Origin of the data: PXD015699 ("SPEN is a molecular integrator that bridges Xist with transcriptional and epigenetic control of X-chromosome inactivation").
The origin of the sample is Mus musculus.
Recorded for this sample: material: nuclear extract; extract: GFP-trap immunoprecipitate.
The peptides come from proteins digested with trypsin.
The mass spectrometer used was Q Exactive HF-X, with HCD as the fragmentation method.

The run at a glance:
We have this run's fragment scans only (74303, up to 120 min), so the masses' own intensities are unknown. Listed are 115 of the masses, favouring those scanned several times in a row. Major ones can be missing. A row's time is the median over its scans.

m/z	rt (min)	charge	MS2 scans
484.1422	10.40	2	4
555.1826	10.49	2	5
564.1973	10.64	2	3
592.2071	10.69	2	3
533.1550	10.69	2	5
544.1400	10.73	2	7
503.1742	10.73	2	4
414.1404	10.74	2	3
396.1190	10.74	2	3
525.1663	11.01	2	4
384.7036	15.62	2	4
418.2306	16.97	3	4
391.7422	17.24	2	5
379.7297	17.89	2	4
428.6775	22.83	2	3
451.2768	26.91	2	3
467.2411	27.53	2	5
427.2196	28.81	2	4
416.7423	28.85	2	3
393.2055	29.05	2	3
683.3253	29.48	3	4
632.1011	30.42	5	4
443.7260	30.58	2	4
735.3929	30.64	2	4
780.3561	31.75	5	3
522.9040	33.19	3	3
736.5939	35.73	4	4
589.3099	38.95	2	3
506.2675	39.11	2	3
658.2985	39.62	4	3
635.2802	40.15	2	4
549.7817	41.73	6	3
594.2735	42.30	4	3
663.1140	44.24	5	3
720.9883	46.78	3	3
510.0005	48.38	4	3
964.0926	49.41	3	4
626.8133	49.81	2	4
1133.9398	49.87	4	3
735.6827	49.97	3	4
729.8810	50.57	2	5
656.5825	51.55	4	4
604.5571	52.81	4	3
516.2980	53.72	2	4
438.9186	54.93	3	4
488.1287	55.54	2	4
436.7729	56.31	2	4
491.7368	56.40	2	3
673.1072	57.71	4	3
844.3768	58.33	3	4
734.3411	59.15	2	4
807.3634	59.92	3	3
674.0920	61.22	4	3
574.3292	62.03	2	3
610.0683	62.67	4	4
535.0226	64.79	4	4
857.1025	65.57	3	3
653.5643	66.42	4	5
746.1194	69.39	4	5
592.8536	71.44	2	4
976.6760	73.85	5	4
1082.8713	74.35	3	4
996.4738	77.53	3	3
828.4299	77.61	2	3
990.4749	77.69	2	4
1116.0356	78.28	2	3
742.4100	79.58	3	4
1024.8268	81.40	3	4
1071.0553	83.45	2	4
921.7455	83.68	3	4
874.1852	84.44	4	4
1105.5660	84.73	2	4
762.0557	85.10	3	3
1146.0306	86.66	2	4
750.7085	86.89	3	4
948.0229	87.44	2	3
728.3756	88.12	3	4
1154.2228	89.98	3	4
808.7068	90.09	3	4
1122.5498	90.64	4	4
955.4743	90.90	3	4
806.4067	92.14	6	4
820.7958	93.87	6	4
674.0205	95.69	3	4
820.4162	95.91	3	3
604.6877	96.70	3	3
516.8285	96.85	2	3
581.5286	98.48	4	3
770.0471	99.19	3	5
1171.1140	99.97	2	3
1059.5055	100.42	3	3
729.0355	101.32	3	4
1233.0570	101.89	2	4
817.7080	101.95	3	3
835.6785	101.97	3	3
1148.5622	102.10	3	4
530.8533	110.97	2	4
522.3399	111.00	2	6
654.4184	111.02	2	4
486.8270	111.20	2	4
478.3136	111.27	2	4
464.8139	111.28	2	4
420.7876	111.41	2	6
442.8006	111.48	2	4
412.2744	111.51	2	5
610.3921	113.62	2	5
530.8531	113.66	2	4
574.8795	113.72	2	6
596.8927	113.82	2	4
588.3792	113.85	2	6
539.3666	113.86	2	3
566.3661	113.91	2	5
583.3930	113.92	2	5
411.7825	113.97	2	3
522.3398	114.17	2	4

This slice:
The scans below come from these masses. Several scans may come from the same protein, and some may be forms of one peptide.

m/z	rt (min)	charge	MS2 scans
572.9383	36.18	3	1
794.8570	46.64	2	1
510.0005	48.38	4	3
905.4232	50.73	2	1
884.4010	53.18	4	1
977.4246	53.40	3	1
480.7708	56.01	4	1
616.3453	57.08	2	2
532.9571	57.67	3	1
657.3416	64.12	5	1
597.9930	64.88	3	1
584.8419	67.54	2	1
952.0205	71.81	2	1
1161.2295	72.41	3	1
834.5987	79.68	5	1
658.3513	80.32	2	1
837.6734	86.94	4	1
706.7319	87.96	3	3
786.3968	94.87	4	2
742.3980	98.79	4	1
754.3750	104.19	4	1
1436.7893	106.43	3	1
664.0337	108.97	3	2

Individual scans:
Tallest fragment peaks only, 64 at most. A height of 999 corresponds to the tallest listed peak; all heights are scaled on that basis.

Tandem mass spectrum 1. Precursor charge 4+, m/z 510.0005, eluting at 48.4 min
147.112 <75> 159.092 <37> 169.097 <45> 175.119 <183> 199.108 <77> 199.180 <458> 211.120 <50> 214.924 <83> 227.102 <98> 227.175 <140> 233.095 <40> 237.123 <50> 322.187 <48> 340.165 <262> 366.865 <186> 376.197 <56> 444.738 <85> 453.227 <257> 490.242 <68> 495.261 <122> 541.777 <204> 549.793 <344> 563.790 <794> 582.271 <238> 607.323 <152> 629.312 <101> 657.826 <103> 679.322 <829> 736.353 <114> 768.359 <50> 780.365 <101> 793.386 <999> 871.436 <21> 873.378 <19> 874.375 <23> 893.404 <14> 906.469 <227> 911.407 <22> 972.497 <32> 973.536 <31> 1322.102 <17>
Candidate: ARFDRLETHMTPEMFR (very strong, 99%)
Source protein: ATP-dependent RNA helicase A (Dhx9, O70133)
Peak assignments: 175.119: y1, 199.108: internal TP, 211.120: b2-NH3, 227.102: internal PE, 233.095: internal MT, 322.187: y2, 340.165: y5++, 376.197: b9+++, 444.738: b7++, 453.227: y3, 490.242: b4, 495.261: b8++, 563.790: b9++, 582.271: y4, 629.312: b10++, 679.322: y5, 780.365: y6, 871.436: b7-NH3, 893.404: y7-H2O, 911.407: y7, 972.497: b8-NH3

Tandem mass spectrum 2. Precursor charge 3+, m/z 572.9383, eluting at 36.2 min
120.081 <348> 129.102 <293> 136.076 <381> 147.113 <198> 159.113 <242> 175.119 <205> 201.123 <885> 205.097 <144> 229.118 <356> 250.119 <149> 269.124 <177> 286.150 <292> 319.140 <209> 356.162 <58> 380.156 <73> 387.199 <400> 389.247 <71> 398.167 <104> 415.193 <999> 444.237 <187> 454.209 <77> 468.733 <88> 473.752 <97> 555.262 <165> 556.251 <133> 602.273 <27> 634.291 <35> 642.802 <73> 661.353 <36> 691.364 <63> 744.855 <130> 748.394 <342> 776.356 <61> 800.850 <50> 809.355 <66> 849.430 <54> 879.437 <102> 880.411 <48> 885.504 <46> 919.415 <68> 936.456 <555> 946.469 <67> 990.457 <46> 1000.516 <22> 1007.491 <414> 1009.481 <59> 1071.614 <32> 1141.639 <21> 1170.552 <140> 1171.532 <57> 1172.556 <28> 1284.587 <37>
Candidate: VEGFNYAGMGNSTNKK (very strong, 99%)
Source protein: ATP-dependent RNA helicase A (Dhx9, O70133)
Peak assignments: 120.081: imm F, 129.102: y1-H2O, 136.076: imm Y, 147.113: y1, 201.123: a2, 205.097: internal GF, 229.118: b2, 319.140: internal GFN, 389.247: y3, 415.193: b4-H2O, 468.733: y9++, 634.291: y12-NH3++, 642.802: y12++, 691.364: y6, 744.855: y14++, 748.394: y7, 800.850: y15-NH3++, 809.355: y15++, 879.437: y8, 919.415: y9-NH3, 936.456: y9, 990.457: y10-NH3, 1007.491: y10, 1170.552: y11, 1284.587: y12

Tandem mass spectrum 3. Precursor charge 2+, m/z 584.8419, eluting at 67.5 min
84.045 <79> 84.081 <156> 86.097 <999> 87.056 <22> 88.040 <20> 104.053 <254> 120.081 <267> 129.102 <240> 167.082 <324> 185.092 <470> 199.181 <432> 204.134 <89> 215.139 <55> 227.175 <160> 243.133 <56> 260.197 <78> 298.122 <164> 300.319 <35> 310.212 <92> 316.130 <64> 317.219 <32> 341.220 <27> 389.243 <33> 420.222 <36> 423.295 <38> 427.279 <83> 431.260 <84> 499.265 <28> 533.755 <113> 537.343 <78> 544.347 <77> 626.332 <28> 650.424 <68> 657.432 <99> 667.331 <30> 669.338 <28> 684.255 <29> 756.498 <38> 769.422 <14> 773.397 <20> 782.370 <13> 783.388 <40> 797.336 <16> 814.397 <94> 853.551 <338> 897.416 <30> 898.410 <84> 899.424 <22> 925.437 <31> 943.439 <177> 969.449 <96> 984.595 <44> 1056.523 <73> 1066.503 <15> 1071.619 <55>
Candidate: PSMPVILNIGK (very strong, 99%)
Source protein: ATP-dependent RNA helicase A (Dhx9, O70133)
Peak assignments: 84.081: imm K-NH3, 86.097: imm L/I, 87.056: imm N, 104.053: imm M, 129.102: y1-H2O, 167.082: b2-H2O, 185.092: b2, 199.181: internal IL-CO, 204.134: y2, 227.175: internal IL, 298.122: b3-H2O, 310.212: internal PVI, 316.130: b3, 317.219: y3, 341.220: internal ILN, 423.295: internal PVIL, 427.279: y8++, 431.260: y4, 537.343: internal PVILN, 544.347: y5, 650.424: internal PVILNI, 657.432: y6, 756.498: y7, 853.551: y8, 984.595: y9, 1071.619: y10

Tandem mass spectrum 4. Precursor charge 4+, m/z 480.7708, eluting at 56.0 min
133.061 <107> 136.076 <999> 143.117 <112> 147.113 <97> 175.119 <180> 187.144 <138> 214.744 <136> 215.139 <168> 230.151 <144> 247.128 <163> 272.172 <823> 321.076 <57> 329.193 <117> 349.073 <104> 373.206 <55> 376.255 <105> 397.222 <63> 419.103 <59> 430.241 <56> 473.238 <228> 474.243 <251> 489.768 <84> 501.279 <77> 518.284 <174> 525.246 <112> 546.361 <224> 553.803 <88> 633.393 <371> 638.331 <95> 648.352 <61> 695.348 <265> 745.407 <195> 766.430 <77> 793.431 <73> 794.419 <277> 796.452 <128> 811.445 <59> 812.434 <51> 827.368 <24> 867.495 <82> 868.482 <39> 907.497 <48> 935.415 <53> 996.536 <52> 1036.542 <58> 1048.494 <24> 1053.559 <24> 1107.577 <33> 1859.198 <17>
Candidate: QLYHLGVIEAYSGLTKK (very strong, 99%)
Source protein: ATP-dependent RNA helicase A (Dhx9, O70133)
Peak assignments: 136.076: imm Y, 147.113: y1, 187.144: internal LT-CO, 215.139: internal LT, 230.151: internal TK, 376.255: y3, 397.222: b7-H2O++, 489.768: y9-H2O++, 518.284: b9-H2O++, 525.246: b4-NH3, 546.361: y5, 553.803: b10-H2O++, 633.393: y6, 638.331: b5-NH3, 695.348: b6-NH3, 793.431: b7-H2O, 794.419: b7-NH3, 796.452: y7, 811.445: b7, 867.495: y8, 907.497: b8-NH3, 996.536: y9, 1036.542: b9-NH3, 1107.577: b10-NH3

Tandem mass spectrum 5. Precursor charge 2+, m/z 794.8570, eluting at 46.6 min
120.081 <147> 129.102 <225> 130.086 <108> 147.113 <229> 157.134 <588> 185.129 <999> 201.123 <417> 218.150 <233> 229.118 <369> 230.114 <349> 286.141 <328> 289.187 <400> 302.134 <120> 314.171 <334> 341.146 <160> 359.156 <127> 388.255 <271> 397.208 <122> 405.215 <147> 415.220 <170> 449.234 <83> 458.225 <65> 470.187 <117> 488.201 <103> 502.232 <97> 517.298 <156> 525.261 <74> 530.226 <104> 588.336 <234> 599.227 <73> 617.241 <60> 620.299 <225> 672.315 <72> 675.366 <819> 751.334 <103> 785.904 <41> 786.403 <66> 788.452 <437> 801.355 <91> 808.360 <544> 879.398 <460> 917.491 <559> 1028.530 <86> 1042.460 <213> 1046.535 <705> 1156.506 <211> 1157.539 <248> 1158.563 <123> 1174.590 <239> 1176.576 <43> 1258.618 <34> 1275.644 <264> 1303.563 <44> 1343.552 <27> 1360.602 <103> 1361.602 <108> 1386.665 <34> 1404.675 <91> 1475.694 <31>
Against scan 2, the neutral mass is about 128.09 Da lighter. The peaks in common include that scan's b2 and y1. Shifted by that mass: that scan's y7 to 620.299 (y6 here), y8 to 751.334 (y7 here), y9 to 808.360 (y8 here), y10 to 879.398 (y9 here), y11 to 1042.460 (y10 here).
Candidate: VEGFNYAGMGNSTNK (very strong, 99%)
Source protein: ATP-dependent RNA helicase A (Dhx9, O70133)
Peak assignments: 120.081: imm F, 129.102: y1-H2O, 130.086: y1-NH3, 147.113: y1, 201.123: a2, 229.118: b2, 286.141: b3, 449.234: y4, 530.226: b5-NH3, 620.299: y6, 751.334: y7, 808.360: y8, 879.398: y9, 1042.460: y10, 1156.506: y11, 1303.563: y12, 1360.602: y13, 1361.602: y13 13C
Likely interfering peptide: LAETQEEISAEVAAK (2+, m/z 794.91): 185.129: b2, 218.150: y2, 289.187: y3, 314.171: b3, 388.255: y4, 415.220: b4, 517.298: y5, 588.336: y6, 672.315: b6, 675.366: y7, 788.452: y8, 917.491: y9, 1046.535: y10, 1174.590: y11, 1275.644: y12, 1404.675: y13

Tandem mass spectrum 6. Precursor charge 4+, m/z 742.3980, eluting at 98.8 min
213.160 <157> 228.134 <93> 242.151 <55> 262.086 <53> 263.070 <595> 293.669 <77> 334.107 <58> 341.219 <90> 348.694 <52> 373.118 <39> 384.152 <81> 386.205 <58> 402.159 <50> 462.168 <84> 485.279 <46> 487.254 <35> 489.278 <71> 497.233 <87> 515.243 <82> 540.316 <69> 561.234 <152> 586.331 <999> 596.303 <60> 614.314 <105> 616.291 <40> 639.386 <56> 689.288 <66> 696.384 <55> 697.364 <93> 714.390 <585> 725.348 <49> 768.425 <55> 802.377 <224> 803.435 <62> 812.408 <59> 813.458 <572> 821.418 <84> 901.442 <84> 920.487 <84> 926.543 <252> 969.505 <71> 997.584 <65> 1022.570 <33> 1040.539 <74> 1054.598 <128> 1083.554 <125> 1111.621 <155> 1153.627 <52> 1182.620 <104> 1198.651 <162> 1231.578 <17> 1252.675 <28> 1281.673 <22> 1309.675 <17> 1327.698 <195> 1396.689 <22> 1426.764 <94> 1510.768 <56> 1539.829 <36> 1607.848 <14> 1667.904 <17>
Candidate: VILSTNIAETSITINDVVYVIDSCKQK (strong, 90%)
Source protein: ATP-dependent RNA helicase A (Dhx9, O70133)
Peak assignments: 213.160: b2, 821.418: y7, 920.487: y8, 1083.554: y9, 1182.620: y10, 1281.673: y11, 1510.768: y13, 1667.904: b16-H2O

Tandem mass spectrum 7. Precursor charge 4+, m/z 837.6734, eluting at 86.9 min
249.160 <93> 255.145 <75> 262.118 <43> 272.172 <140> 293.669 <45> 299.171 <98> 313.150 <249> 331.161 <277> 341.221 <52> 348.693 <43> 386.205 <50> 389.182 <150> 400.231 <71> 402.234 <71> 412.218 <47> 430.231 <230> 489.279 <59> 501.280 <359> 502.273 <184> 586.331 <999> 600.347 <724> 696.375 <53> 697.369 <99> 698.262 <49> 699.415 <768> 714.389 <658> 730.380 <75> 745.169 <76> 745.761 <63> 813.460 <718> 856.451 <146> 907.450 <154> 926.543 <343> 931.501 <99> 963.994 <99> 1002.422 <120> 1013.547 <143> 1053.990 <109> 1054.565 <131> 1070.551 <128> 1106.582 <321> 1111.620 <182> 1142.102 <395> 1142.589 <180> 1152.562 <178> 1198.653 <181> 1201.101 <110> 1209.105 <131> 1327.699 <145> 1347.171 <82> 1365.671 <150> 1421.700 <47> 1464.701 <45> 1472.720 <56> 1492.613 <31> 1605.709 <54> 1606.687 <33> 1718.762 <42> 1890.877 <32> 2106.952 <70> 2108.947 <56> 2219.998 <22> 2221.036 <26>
Candidate: TTQVPQYILDDFIQNDRAAECNIVVTQPR (strong, 90%)
Source protein: ATP-dependent RNA helicase A (Dhx9, O70133)
Peak assignments: 255.145: y2-NH3, 272.172: y2, 313.150: b3-H2O, 331.161: b3, 389.182: internal PQY, 400.231: y3, 402.234: a4, 412.218: b4-H2O, 430.231: b4, 501.280: y4, 600.347: y5, 699.415: y6, 730.380: internal PQYILD, 907.450: y16++, 926.543: y8, 963.994: y17++, 1152.562: y20++, 1209.105: y21++, 1347.171: y23++, 1365.671: b24-H2O++, 1421.700: b12

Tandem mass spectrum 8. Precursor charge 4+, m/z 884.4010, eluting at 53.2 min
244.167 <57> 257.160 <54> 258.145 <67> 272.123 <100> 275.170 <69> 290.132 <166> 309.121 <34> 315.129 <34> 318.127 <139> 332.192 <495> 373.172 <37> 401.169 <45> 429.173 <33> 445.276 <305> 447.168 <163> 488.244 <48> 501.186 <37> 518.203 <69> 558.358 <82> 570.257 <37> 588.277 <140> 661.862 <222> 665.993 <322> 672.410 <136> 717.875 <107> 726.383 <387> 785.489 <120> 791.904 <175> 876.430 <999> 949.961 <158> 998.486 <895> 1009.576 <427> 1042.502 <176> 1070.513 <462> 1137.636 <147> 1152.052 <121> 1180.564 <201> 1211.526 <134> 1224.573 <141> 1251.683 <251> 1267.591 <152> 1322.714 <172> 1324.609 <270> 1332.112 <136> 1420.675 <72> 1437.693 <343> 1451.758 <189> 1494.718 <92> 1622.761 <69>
Candidate: AEAENNSGVESSGYGSPGPTWDRGANLKDYYSR (strong, 90%)
Source protein: a variant or close relative of ATP-dependent RNA helicase A (Dhx9, O70133)
Peak assignments: 272.123: b3, 315.129: internal AEN, 373.172: a4, 401.169: b4, 429.173: internal AENN, 570.257: internal KDYY, 588.277: y4, 665.993: y17+++, 949.961: y16++, 998.486: y17++, 1070.513: y19++, 1152.052: y20++, 1180.564: y21++, 1267.591: y23++, 1332.112: y24++
Likely interfering peptide: WMEANQHSLNILGQK (2+, m/z 884.94): 275.170: y2, 318.127: b2, 332.192: y3, 445.276: y4, 447.168: b3, 518.203: b4, 558.358: y5, 785.489: y7, 1009.576: y9, 1137.636: y10, 1211.526: b10, 1251.683: y11, 1322.714: y12, 1324.609: b11, 1437.693: b12, 1451.758: y13, 1494.718: b13

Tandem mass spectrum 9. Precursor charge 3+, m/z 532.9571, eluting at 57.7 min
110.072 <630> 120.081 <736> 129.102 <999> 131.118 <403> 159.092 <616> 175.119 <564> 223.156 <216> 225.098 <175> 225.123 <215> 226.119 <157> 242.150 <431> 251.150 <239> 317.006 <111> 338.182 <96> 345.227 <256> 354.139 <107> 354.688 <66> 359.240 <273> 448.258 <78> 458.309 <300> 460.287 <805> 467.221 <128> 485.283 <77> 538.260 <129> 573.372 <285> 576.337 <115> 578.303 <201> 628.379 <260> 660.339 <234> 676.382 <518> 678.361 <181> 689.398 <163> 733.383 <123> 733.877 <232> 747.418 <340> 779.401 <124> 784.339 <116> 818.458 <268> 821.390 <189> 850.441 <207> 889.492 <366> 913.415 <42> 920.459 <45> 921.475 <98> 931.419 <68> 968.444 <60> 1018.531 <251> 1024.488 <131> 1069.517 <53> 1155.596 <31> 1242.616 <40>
Candidate: LQISHEAAACITALR (very strong, 99%)
Source protein: a variant or close relative of ATP-dependent RNA helicase A (Dhx9, O70133)
Peak assignments: 110.072: imm H, 175.119: y1, 225.098: internal SH, 225.123: b2-NH3, 242.150: b2, 338.182: internal ISH, 354.139: internal SHE, 354.688: b6++, 359.240: y3, 460.287: y4, 573.372: y5, 578.303: y11++, 676.382: y6, 678.361: y13++, 733.383: y14-H2O++, 733.877: y14-NH3++, 747.418: y7, 779.401: b7, 818.458: y8, 850.441: b8, 889.492: y9, 921.475: b9, 1018.531: y10, 1024.488: b10, 1155.596: y11, 1242.616: y12

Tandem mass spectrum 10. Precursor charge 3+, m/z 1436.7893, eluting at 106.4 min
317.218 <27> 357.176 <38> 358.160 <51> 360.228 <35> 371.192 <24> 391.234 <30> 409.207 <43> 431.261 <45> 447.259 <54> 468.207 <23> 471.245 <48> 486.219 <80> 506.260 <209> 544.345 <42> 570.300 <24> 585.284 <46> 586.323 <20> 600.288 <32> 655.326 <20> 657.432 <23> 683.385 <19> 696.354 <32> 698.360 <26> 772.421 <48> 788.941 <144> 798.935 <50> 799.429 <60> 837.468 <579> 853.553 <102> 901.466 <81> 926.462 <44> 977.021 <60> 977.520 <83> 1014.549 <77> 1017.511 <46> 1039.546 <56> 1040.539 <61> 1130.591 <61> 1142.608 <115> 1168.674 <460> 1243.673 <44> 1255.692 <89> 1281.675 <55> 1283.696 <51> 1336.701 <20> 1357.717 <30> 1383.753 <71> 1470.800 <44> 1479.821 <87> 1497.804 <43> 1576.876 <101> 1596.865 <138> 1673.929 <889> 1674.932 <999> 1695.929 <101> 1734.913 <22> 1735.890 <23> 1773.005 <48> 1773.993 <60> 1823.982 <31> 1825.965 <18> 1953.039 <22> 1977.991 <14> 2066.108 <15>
Compared with scan 3, this peptide measures about 3139.68 Da heavier. Shared peaks include that scan's y3, y4, y5, y6 and y8.
Candidate: VFLSPDLELQLQNVVQELDLEIVPPPVDPSMPVILNIGK (very strong, 99%)
Source protein: ATP-dependent RNA helicase A (Dhx9, O70133)
Peak assignments: 317.218: y3, 357.176: internal VQE, 358.160: internal DLE, 360.228: b3, 371.192: internal ELQ, 391.234: internal VPPP, 409.207: internal PPVD, 431.261: y4, 447.259: b4, 471.245: internal DLEL, 486.219: internal QELD, 506.260: internal PPPVD, 544.345: y5, 657.432: y6, 696.354: internal PDLELQ, 772.421: b7, 788.941: y15++, 837.468: y16++, 853.553: y8, 901.466: b8, 1014.549: b9, 1142.608: b10, 1168.674: y11, 1255.692: b11, 1283.696: y12, 1383.753: b12, 1479.821: y14, 1497.804: b13, 1576.876: y15, 1596.865: b14, 1673.929: y16, 1674.932: y16 13C, 1695.929: b15, 1773.005: y17, 1823.982: b16, 1953.039: b17, 2066.108: b18

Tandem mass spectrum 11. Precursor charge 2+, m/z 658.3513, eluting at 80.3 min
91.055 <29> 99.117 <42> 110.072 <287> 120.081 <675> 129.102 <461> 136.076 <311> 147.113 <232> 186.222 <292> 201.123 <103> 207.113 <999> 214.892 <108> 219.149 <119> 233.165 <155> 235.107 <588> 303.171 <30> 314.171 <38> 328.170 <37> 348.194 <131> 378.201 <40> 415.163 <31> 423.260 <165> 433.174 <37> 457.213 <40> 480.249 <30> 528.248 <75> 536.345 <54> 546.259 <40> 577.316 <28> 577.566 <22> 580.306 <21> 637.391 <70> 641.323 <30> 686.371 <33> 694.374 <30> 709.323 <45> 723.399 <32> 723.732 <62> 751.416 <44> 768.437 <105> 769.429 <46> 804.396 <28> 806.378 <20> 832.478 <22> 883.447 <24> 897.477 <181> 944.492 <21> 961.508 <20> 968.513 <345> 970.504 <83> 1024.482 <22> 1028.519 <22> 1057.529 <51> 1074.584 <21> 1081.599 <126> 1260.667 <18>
Candidate: SFIAEMTIYIK (very strong, 99%)
Source protein: ATP-dependent RNA helicase A (Dhx9, O70133)
Peak assignments: 120.081: imm F, 129.102: y1-H2O, 136.076: imm Y, 147.113: y1, 207.113: a2, 235.107: b2, 314.171: internal IAE, 348.194: b3, 378.201: internal TIY, 423.260: y3, 433.174: internal AEMT, 536.345: y4, 637.391: y5, 751.416: y6-NH3, 768.437: y6, 897.477: y7, 968.513: y8, 1081.599: y9

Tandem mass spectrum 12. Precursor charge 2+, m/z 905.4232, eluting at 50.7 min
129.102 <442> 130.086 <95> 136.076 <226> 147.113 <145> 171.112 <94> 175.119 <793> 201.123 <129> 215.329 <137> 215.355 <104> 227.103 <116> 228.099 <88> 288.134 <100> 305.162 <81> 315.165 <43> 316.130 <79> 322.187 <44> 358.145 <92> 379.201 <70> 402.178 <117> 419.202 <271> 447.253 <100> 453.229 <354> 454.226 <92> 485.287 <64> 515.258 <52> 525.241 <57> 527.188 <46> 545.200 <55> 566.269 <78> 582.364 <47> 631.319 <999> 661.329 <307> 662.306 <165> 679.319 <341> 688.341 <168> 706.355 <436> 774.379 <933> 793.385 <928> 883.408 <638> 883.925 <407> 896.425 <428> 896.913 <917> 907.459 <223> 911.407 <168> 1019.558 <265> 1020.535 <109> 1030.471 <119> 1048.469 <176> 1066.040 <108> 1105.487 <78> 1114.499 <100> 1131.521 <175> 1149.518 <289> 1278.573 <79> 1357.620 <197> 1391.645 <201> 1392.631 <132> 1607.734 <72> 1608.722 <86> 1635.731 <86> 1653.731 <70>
Relative to scan 1, this peptide measures about 227.14 Da lighter. Recurring here: scan 1's y1, y2, y3, y5 and y7.
Candidate: FDRLETHMTPEMFR (very strong, 99%)
Source protein: ATP-dependent RNA helicase A (Dhx9, O70133)
Peak assignments: 175.119: y1, 227.103: internal PE, 305.162: y2-NH3, 322.187: y2, 358.145: internal PEM, 402.178: b3-NH3, 419.202: b3, 453.229: y3, 515.258: b4-NH3, 566.269: b9++, 661.329: b5, 662.306: y5-NH3, 679.319: y5, 774.379: y12++, 896.425: p-H2O++, 896.913: p-NH3++, 911.407: y7, 1030.471: b8, 1048.469: y8, 1114.499: b9-NH3, 1131.521: b9, 1149.518: y9, 1278.573: y10, 1357.620: b11, 1391.645: y11, 1607.734: a13, 1635.731: b13

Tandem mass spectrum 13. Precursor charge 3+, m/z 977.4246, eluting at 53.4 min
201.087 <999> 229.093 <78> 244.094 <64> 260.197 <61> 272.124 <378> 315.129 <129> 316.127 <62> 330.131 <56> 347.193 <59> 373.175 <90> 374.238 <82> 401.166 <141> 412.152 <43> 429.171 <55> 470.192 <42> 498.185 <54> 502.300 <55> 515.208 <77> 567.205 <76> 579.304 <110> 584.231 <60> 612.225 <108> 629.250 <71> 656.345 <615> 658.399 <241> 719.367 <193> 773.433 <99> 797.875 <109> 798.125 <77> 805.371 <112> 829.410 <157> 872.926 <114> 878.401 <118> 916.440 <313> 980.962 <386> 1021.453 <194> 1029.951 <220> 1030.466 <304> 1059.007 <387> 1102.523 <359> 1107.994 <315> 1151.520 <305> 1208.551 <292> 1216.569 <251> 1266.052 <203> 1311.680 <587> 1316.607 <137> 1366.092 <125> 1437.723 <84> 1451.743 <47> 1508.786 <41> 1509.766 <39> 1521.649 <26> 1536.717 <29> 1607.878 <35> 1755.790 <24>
Relative to scan 8, this peptide measures about 604.32 Da lighter. Recurring here: scan 8's b3 and b4. Moved by the same mass, divided by the ion's charge: scan 8's y21++ to 878.401 (y16++ here), y24++ to 1029.951 (y19++ here).
Candidate: AEAENNSGVESSGYGS[Phospho]PGPTWDRGANLK (very strong, 99%)
Source protein: a variant or close relative of ATP-dependent RNA helicase A (Dhx9, O70133)
Peak assignments: 201.087: b2, 229.093: internal NN, 244.094: internal EN, 260.197: y2, 272.124: b3, 315.129: internal AEN, 316.127: internal NNS, 330.131: internal EAE, 373.175: a4, 374.238: y3, 401.166: b4, 429.171: internal AENN, 498.185: b5-NH3, 502.300: y5, 515.208: b5, 579.304: y10++, 612.225: b6-NH3, 629.250: b6, 656.345: y12++, 658.399: y6, 719.367: y14-H3PO4++, 773.433: y7, 829.410: y16-H3PO4++, 872.926: y17-H3PO4++, 878.401: y16++, 916.440: y18-H3PO4++, 980.962: y19-H3PO4++, 1021.453: y19-NH3++, 1029.951: y19++, 1059.007: y21-H3PO4++, 1102.523: y22-H3PO4++, 1107.994: y21++, 1151.520: y22++, 1208.551: y23++, 1216.569: y24-H3PO4++, 1311.680: y12, 1316.607: y26-H3PO4++, 1437.723: y14-H3PO4, 1755.790: y16

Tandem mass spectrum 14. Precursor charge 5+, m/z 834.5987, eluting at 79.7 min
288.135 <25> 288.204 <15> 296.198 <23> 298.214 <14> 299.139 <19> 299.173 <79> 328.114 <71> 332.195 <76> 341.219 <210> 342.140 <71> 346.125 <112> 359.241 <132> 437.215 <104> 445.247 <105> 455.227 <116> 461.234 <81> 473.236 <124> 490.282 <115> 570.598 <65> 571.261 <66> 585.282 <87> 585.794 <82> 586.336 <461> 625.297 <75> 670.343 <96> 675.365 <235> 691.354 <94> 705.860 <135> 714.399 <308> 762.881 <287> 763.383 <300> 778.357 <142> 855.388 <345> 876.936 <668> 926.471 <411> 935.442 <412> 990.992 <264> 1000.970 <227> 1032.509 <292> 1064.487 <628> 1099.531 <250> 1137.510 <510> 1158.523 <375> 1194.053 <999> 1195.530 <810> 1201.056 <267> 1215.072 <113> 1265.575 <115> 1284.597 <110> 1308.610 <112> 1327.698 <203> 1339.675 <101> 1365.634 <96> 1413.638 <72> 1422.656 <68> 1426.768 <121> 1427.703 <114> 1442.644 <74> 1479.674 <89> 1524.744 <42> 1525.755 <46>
Candidate: DYYSRKEEQEVQATLESEEVDLNAGLHGNWTLENAK with an M+3 precursor (strong, 90%)
Source protein: ATP-dependent RNA helicase A (Dhx9, O70133)
Peak assignments: 299.173: internal VQA, 328.114: internal ESE-H2O, 332.195: y3, 346.125: internal ESE, 461.234: y4, 585.282: y10++, 670.343: y12++, 675.365: y6, 705.860: y13++, 762.881: y14++, 763.383: y14++ 13C, 778.357: b12++, 855.388: b14-H2O++, 876.936: y16++, 926.471: y17++, 990.992: y18++, 1032.509: y9, 1064.487: b28+++, 1339.675: y12, 1442.644: b25++, 1524.744: y14, 1525.755: y14 13C

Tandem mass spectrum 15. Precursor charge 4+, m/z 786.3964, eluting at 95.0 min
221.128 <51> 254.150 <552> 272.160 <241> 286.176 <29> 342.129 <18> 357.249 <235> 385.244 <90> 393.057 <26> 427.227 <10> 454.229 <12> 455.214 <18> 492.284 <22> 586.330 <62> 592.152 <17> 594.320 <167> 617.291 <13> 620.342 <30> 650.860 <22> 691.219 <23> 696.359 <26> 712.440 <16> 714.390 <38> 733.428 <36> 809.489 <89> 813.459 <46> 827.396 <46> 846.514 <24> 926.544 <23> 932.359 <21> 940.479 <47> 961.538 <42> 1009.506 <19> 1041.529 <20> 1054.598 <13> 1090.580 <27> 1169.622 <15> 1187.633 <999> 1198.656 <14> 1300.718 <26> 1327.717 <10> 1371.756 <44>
Candidate: TFPVQEYFLEDCIQMTQFIPPPKDKK (weak, 60%)
Source protein: ATP-dependent RNA helicase A (Dhx9, O70133), if the peptide is right
Peak assignments: 221.128: a2, 427.227: b4-H2O, 712.440: y6, 809.489: y7, 1009.506: y17++

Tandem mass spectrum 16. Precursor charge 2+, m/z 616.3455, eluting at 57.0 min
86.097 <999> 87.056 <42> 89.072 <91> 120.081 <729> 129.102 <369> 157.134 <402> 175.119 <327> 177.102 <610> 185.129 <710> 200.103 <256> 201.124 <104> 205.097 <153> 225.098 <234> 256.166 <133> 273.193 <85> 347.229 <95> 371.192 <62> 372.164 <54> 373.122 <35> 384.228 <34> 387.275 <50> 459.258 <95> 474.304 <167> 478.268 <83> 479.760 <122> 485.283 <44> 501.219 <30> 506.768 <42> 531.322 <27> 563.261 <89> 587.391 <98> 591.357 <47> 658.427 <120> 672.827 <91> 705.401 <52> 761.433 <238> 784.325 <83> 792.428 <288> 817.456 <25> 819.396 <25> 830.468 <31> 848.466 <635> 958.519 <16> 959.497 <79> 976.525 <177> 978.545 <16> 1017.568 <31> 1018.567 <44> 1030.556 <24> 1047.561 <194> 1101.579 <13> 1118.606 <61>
Candidate: LAAQSCALSLVR (very strong, 99%)
Source protein: ATP-dependent RNA helicase A (Dhx9, O70133)
Peak assignments: 86.097: imm L/I, 157.134: a2, 175.119: y1, 185.129: b2, 200.103: internal AQ, 201.124: internal LS, 256.166: b3, 384.228: b4, 387.275: y3, 474.304: y4, 479.760: y9-H2O++, 587.391: y5, 658.427: y6, 761.433: y7, 848.466: y8, 959.497: y9-NH3, 976.525: y9, 1047.561: y10, 1101.579: y11-NH3, 1118.606: y11

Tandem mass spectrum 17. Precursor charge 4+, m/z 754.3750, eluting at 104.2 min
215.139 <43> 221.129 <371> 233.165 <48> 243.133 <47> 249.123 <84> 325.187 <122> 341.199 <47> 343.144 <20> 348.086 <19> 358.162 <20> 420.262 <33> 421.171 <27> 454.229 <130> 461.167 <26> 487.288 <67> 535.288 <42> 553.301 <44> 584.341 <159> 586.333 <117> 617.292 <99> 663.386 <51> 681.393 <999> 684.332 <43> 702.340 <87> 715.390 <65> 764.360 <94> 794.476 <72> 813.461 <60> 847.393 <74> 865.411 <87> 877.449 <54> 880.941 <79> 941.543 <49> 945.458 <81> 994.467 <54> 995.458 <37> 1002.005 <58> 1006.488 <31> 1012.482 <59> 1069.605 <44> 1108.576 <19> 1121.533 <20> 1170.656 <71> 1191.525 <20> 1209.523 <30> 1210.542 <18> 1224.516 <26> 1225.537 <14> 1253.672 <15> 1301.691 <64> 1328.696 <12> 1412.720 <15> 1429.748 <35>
Candidate: TFPVQEYFLEDCIQMTQFIPPPKDK (very strong, 99%)
Source protein: ATP-dependent RNA helicase A (Dhx9, O70133)
Peak assignments: 215.139: internal LE-CO, 221.129: a2, 243.133: internal LE, 249.123: b2, 325.187: internal PVQ, 341.199: y6++, 348.086: internal EDC, 358.162: internal LED, 420.262: internal PPPK, 421.171: internal QEY, 454.229: internal PVQE, 461.167: internal LEDC, 487.288: y4, 535.288: internal PPPKD, 584.341: y5, 617.292: internal PVQEY, 663.386: y6-H2O, 681.393: y6, 684.332: b6-H2O, 702.340: b6, 764.360: internal PVQEYF, 794.476: y7, 847.393: b7-H2O, 865.411: b7, 880.941: y15++, 941.543: y8, 945.458: y16++, 994.467: b8-H2O, 995.458: b8-NH3, 1002.005: y17++, 1012.482: b8, 1069.605: y9, 1170.656: y10, 1301.691: y11, 1412.720: y12-NH3, 1429.748: y12

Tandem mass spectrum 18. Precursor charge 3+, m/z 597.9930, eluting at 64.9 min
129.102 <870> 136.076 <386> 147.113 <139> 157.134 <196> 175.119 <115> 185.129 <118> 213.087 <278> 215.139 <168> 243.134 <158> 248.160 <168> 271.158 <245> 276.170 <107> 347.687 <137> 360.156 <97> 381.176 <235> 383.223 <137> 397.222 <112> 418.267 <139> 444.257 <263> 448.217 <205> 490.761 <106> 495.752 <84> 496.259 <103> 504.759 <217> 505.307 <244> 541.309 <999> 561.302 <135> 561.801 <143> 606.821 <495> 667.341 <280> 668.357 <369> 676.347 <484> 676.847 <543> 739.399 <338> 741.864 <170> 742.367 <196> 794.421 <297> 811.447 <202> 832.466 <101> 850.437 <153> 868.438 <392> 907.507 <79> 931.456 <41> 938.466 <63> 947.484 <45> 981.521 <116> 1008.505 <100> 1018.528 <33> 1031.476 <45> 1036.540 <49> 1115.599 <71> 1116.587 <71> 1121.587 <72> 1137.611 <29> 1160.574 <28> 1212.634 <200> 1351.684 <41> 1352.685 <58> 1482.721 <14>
Against scan 4, the neutral mass is about 128.10 Da lighter. Recurring here: that scan's b7 and y1. Moved by the same mass: scan 4's y3 to 248.160 (y2 here), y5 to 418.267 (y4 here), y6 to 505.307 (y5 here), y7 to 668.357 (y6 here), y8 to 739.399 (y7 here).
Candidate: QLYHLGVIEAYSGLTK (very strong, 99%)
Source protein: ATP-dependent RNA helicase A (Dhx9, O70133)
Peak assignments: 129.102: y1-H2O, 136.076: imm Y, 147.113: y1, 248.160: y2, 347.687: b6-H2O++, 397.222: b7-H2O++, 418.267: y4, 505.307: y5, 668.357: y6, 739.399: y7, 794.421: b7-NH3, 811.447: b7, 832.466: y15++, 850.437: y8-H2O, 868.438: y8, 907.507: b8-NH3, 981.521: y9, 1036.540: b9-NH3, 1137.611: y11
Likely interfering peptide: LEEERHTLITEMVALNPDFKPPADYKPPATR (6+, m/z 597.31): 175.119: y1, 243.134: b2, 444.257: y4, 541.309: y5, 1008.505: b8, 1018.528: y9, 1121.587: b9, 1212.634: y11, 1351.684: b11, 1482.721: b12

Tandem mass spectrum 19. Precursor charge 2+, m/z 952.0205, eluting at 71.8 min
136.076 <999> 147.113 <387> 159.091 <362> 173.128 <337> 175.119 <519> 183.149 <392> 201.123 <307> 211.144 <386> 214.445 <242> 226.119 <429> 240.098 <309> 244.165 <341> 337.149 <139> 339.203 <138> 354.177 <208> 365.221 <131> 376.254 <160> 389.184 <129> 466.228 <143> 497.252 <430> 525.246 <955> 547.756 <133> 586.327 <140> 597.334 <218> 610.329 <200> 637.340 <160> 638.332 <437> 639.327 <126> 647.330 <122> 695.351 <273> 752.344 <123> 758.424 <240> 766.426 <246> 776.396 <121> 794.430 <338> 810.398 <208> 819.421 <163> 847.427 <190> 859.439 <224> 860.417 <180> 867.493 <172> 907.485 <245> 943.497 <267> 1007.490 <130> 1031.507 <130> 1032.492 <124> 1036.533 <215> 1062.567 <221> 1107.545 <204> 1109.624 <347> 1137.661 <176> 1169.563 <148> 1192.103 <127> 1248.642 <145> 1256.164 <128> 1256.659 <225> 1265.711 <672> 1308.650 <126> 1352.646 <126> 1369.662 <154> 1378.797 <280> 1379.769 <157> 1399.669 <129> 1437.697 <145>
Compared with scan 4, the neutral mass is about 17.03 Da lighter. Recurring here: that scan's y1, y3 and y8. Moved by the same mass: that scan's b7 to 794.430.
Candidate: [Gln->pyro-Glu]-QLYHLGVIEAYSGLTKK (very strong, 99%)
Source protein: ATP-dependent RNA helicase A (Dhx9, O70133)
Peak assignments: 136.076: imm Y, 147.113: y1, 376.254: y3, 497.252: a4, 525.246: b4, 638.332: b5, 695.351: b6, 758.424: y14++, 766.426: a7, 794.430: b7, 867.493: y8, 943.497: p-NH3++, 1036.533: b9, 1109.624: y10, 1265.711: y12, 1378.797: y13

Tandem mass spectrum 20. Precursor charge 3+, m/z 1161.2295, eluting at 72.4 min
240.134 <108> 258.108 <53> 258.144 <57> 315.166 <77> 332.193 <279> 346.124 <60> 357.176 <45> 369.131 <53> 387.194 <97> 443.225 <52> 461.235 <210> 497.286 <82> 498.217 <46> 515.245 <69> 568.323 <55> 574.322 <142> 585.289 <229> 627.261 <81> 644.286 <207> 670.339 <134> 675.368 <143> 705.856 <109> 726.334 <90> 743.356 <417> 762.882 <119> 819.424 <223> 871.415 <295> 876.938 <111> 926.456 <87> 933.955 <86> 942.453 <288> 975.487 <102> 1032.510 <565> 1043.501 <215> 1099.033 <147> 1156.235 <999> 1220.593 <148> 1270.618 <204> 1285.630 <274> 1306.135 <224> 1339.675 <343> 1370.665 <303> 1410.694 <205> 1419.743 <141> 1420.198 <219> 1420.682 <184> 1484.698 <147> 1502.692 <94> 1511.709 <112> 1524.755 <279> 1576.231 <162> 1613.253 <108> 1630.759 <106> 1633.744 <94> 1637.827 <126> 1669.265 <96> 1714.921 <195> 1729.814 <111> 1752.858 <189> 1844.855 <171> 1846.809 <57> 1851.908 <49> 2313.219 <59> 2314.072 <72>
Candidate: KEEQEVQATLESEEVDLNAGLHGNWTLENAK (very strong, 99%)
Source protein: ATP-dependent RNA helicase A (Dhx9, O70133)
Peak assignments: 240.134: b2-H2O, 258.108: internal EQ, 258.144: b2, 315.166: y3-NH3, 332.193: y3, 346.124: internal ESE, 357.176: internal QEV, 443.225: y4-H2O, 461.235: y4, 498.217: b4-NH3, 515.245: b4, 574.322: y5, 585.289: y10++, 627.261: b5-NH3, 644.286: b5, 670.339: y12++, 675.368: y6, 705.856: y13++, 726.334: b6-NH3, 743.356: b6, 762.882: y14++, 819.424: y15++, 871.415: b7, 876.938: y16++, 942.453: b8, 975.487: y8, 1032.510: y9, 1043.501: b9, 1099.033: y20++, 1270.618: y23++, 1285.630: b11, 1306.135: y24++, 1339.675: y12, 1410.694: y13, 1502.692: b27-NH3++, 1524.755: y14, 1630.759: b14, 1637.827: y15, 1729.814: b15, 1752.858: y16, 1844.855: b16

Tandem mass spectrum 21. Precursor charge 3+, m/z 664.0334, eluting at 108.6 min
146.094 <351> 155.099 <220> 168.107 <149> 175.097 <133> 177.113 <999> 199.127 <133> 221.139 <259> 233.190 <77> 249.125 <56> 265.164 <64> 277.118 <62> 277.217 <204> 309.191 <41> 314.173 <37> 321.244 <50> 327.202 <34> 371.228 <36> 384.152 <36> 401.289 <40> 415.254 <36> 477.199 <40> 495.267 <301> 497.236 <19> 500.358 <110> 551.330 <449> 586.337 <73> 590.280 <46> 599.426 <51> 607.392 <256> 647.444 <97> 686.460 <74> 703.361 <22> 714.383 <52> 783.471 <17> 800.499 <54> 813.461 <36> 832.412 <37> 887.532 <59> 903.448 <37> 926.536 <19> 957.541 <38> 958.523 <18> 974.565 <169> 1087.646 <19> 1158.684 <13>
Candidate: FEAEILEAISSNSVVIIR (very strong, 99%)
Source protein: ATP-dependent RNA helicase A (Dhx9, O70133)
Peak assignments: 249.125: a2, 277.118: b2, 401.289: y3, 477.199: b4, 500.358: y4, 590.280: b5, 599.426: y5, 686.460: y6, 703.361: b6, 783.471: y7-NH3, 800.499: y7, 813.461: y15-NH3++, 832.412: b7, 887.532: y8, 903.448: b8, 957.541: y9-NH3, 974.565: y9, 1087.646: y10, 1158.684: y11

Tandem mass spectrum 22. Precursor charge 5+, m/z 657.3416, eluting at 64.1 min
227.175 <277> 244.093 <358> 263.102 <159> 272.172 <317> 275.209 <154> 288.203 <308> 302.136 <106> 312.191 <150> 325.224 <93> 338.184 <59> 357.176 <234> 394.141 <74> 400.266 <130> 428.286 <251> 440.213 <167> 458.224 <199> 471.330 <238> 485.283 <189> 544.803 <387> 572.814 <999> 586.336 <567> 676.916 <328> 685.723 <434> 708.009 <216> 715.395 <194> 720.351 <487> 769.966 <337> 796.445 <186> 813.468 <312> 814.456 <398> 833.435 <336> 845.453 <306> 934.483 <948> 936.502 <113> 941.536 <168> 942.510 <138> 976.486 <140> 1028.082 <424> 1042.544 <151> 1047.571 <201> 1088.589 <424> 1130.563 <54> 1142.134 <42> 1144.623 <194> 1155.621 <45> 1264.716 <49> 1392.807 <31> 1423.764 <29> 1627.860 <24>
Candidate: NELTYQMEQDHNLQSVLQERELLPVKK (strong, 90%)
Source protein: ATP-dependent RNA helicase A (Dhx9, O70133)
Peak assignments: 244.093: b2, 275.209: y2, 325.224: internal PVK, 357.176: b3, 440.213: b4-H2O, 458.224: b4, 471.330: y4, 676.916: y11++, 769.966: y13++, 845.453: y21+++

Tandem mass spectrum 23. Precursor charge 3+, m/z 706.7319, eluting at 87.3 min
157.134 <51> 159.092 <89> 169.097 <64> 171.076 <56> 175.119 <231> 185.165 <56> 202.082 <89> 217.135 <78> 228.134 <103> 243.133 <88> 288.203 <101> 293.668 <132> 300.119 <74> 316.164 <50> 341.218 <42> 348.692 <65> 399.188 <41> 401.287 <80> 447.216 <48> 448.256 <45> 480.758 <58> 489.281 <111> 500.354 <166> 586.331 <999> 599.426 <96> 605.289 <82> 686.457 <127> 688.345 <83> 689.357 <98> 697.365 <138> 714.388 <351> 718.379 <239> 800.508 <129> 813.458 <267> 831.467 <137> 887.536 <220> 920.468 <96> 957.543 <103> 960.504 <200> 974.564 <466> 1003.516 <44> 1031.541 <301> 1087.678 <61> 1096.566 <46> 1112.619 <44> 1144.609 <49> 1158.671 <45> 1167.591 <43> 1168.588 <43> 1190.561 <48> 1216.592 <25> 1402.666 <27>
Against scan 21, the neutral mass is about 128.10 Da heavier. Shared peaks include that scan's y3, y4, y5, y6, y7, y8, y9 and y11. Moved by the same mass: that scan's b4 to 605.289 (b5 here), b5 to 718.379 (b6 here), b6 to 831.467 (b7 here), b7 to 960.504 (b8 here), b8 to 1031.541 (b9 here).
Candidate: KFEAEILEAISSNSVVIIR (very strong, 99%)
Source protein: ATP-dependent RNA helicase A (Dhx9, O70133)
Peak assignments: 175.119: y1, 202.082: internal SN, 243.133: internal EI, 288.203: y2, 401.287: y3, 480.758: b8++, 500.354: y4, 599.426: y5, 605.289: b5, 686.457: y6, 718.379: b6, 800.508: y7, 813.458: b7-H2O, 831.467: b7, 887.536: y8, 957.543: y9-NH3, 960.504: b8, 974.564: y9, 1031.541: b9, 1158.671: y11

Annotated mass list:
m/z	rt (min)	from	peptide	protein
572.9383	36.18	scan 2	VEGFNYAGMGNSTNKK	Dhx9
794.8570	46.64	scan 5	VEGFNYAGMGNSTNK	Dhx9
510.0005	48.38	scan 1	ARFDRLETHMTPEMFR	Dhx9
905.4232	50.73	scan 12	FDRLETHMTPEMFR	Dhx9
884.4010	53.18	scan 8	AEAENNSGVESSGYGSPGPTWDRGANLKDYYSR	a variant or close relative of Dhx9
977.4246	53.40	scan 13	AEAENNSGVESSGYGS[Phospho]PGPTWDRGANLK	a variant or close relative of Dhx9
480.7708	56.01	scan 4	QLYHLGVIEAYSGLTKK	Dhx9
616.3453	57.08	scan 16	LAAQSCALSLVR	Dhx9
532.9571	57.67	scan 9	LQISHEAAACITALR	a variant or close relative of Dhx9
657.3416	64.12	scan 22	NELTYQMEQDHNLQSVLQERELLPVKK	Dhx9
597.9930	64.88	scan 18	QLYHLGVIEAYSGLTK	Dhx9
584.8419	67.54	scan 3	PSMPVILNIGK	Dhx9
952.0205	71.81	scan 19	[Gln->pyro-Glu]-QLYHLGVIEAYSGLTKK	Dhx9
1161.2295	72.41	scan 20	KEEQEVQATLESEEVDLNAGLHGNWTLENAK	Dhx9
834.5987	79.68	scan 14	DYYSRKEEQEVQATLESEEVDLNAGLHGNWTLENAK with an M+3 precursor	Dhx9
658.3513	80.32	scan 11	SFIAEMTIYIK	Dhx9
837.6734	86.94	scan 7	TTQVPQYILDDFIQNDRAAECNIVVTQPR	Dhx9
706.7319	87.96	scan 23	KFEAEILEAISSNSVVIIR	Dhx9
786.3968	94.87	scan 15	TFPVQEYFLEDCIQMTQFIPPPKDKK (uncertain)	Dhx9, if the peptide is right
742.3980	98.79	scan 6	VILSTNIAETSITINDVVYVIDSCKQK	Dhx9
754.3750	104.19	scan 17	TFPVQEYFLEDCIQMTQFIPPPKDK	Dhx9
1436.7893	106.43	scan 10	VFLSPDLELQLQNVVQELDLEIVPPPVDPSMPVILNIGK	Dhx9
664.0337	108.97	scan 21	FEAEILEAISSNSVVIIR	Dhx9

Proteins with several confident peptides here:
- Scans 1, 2, 3, 4, 5, 6, 7, 8, 9, 10, 11, 12, 13, 14, 16, 17, 18, 19, 20, 21, 22 and 23: 21 peptides of ATP-dependent RNA helicase A (Dhx9, O70133) or of its close relatives. Scan 15 may belong here too.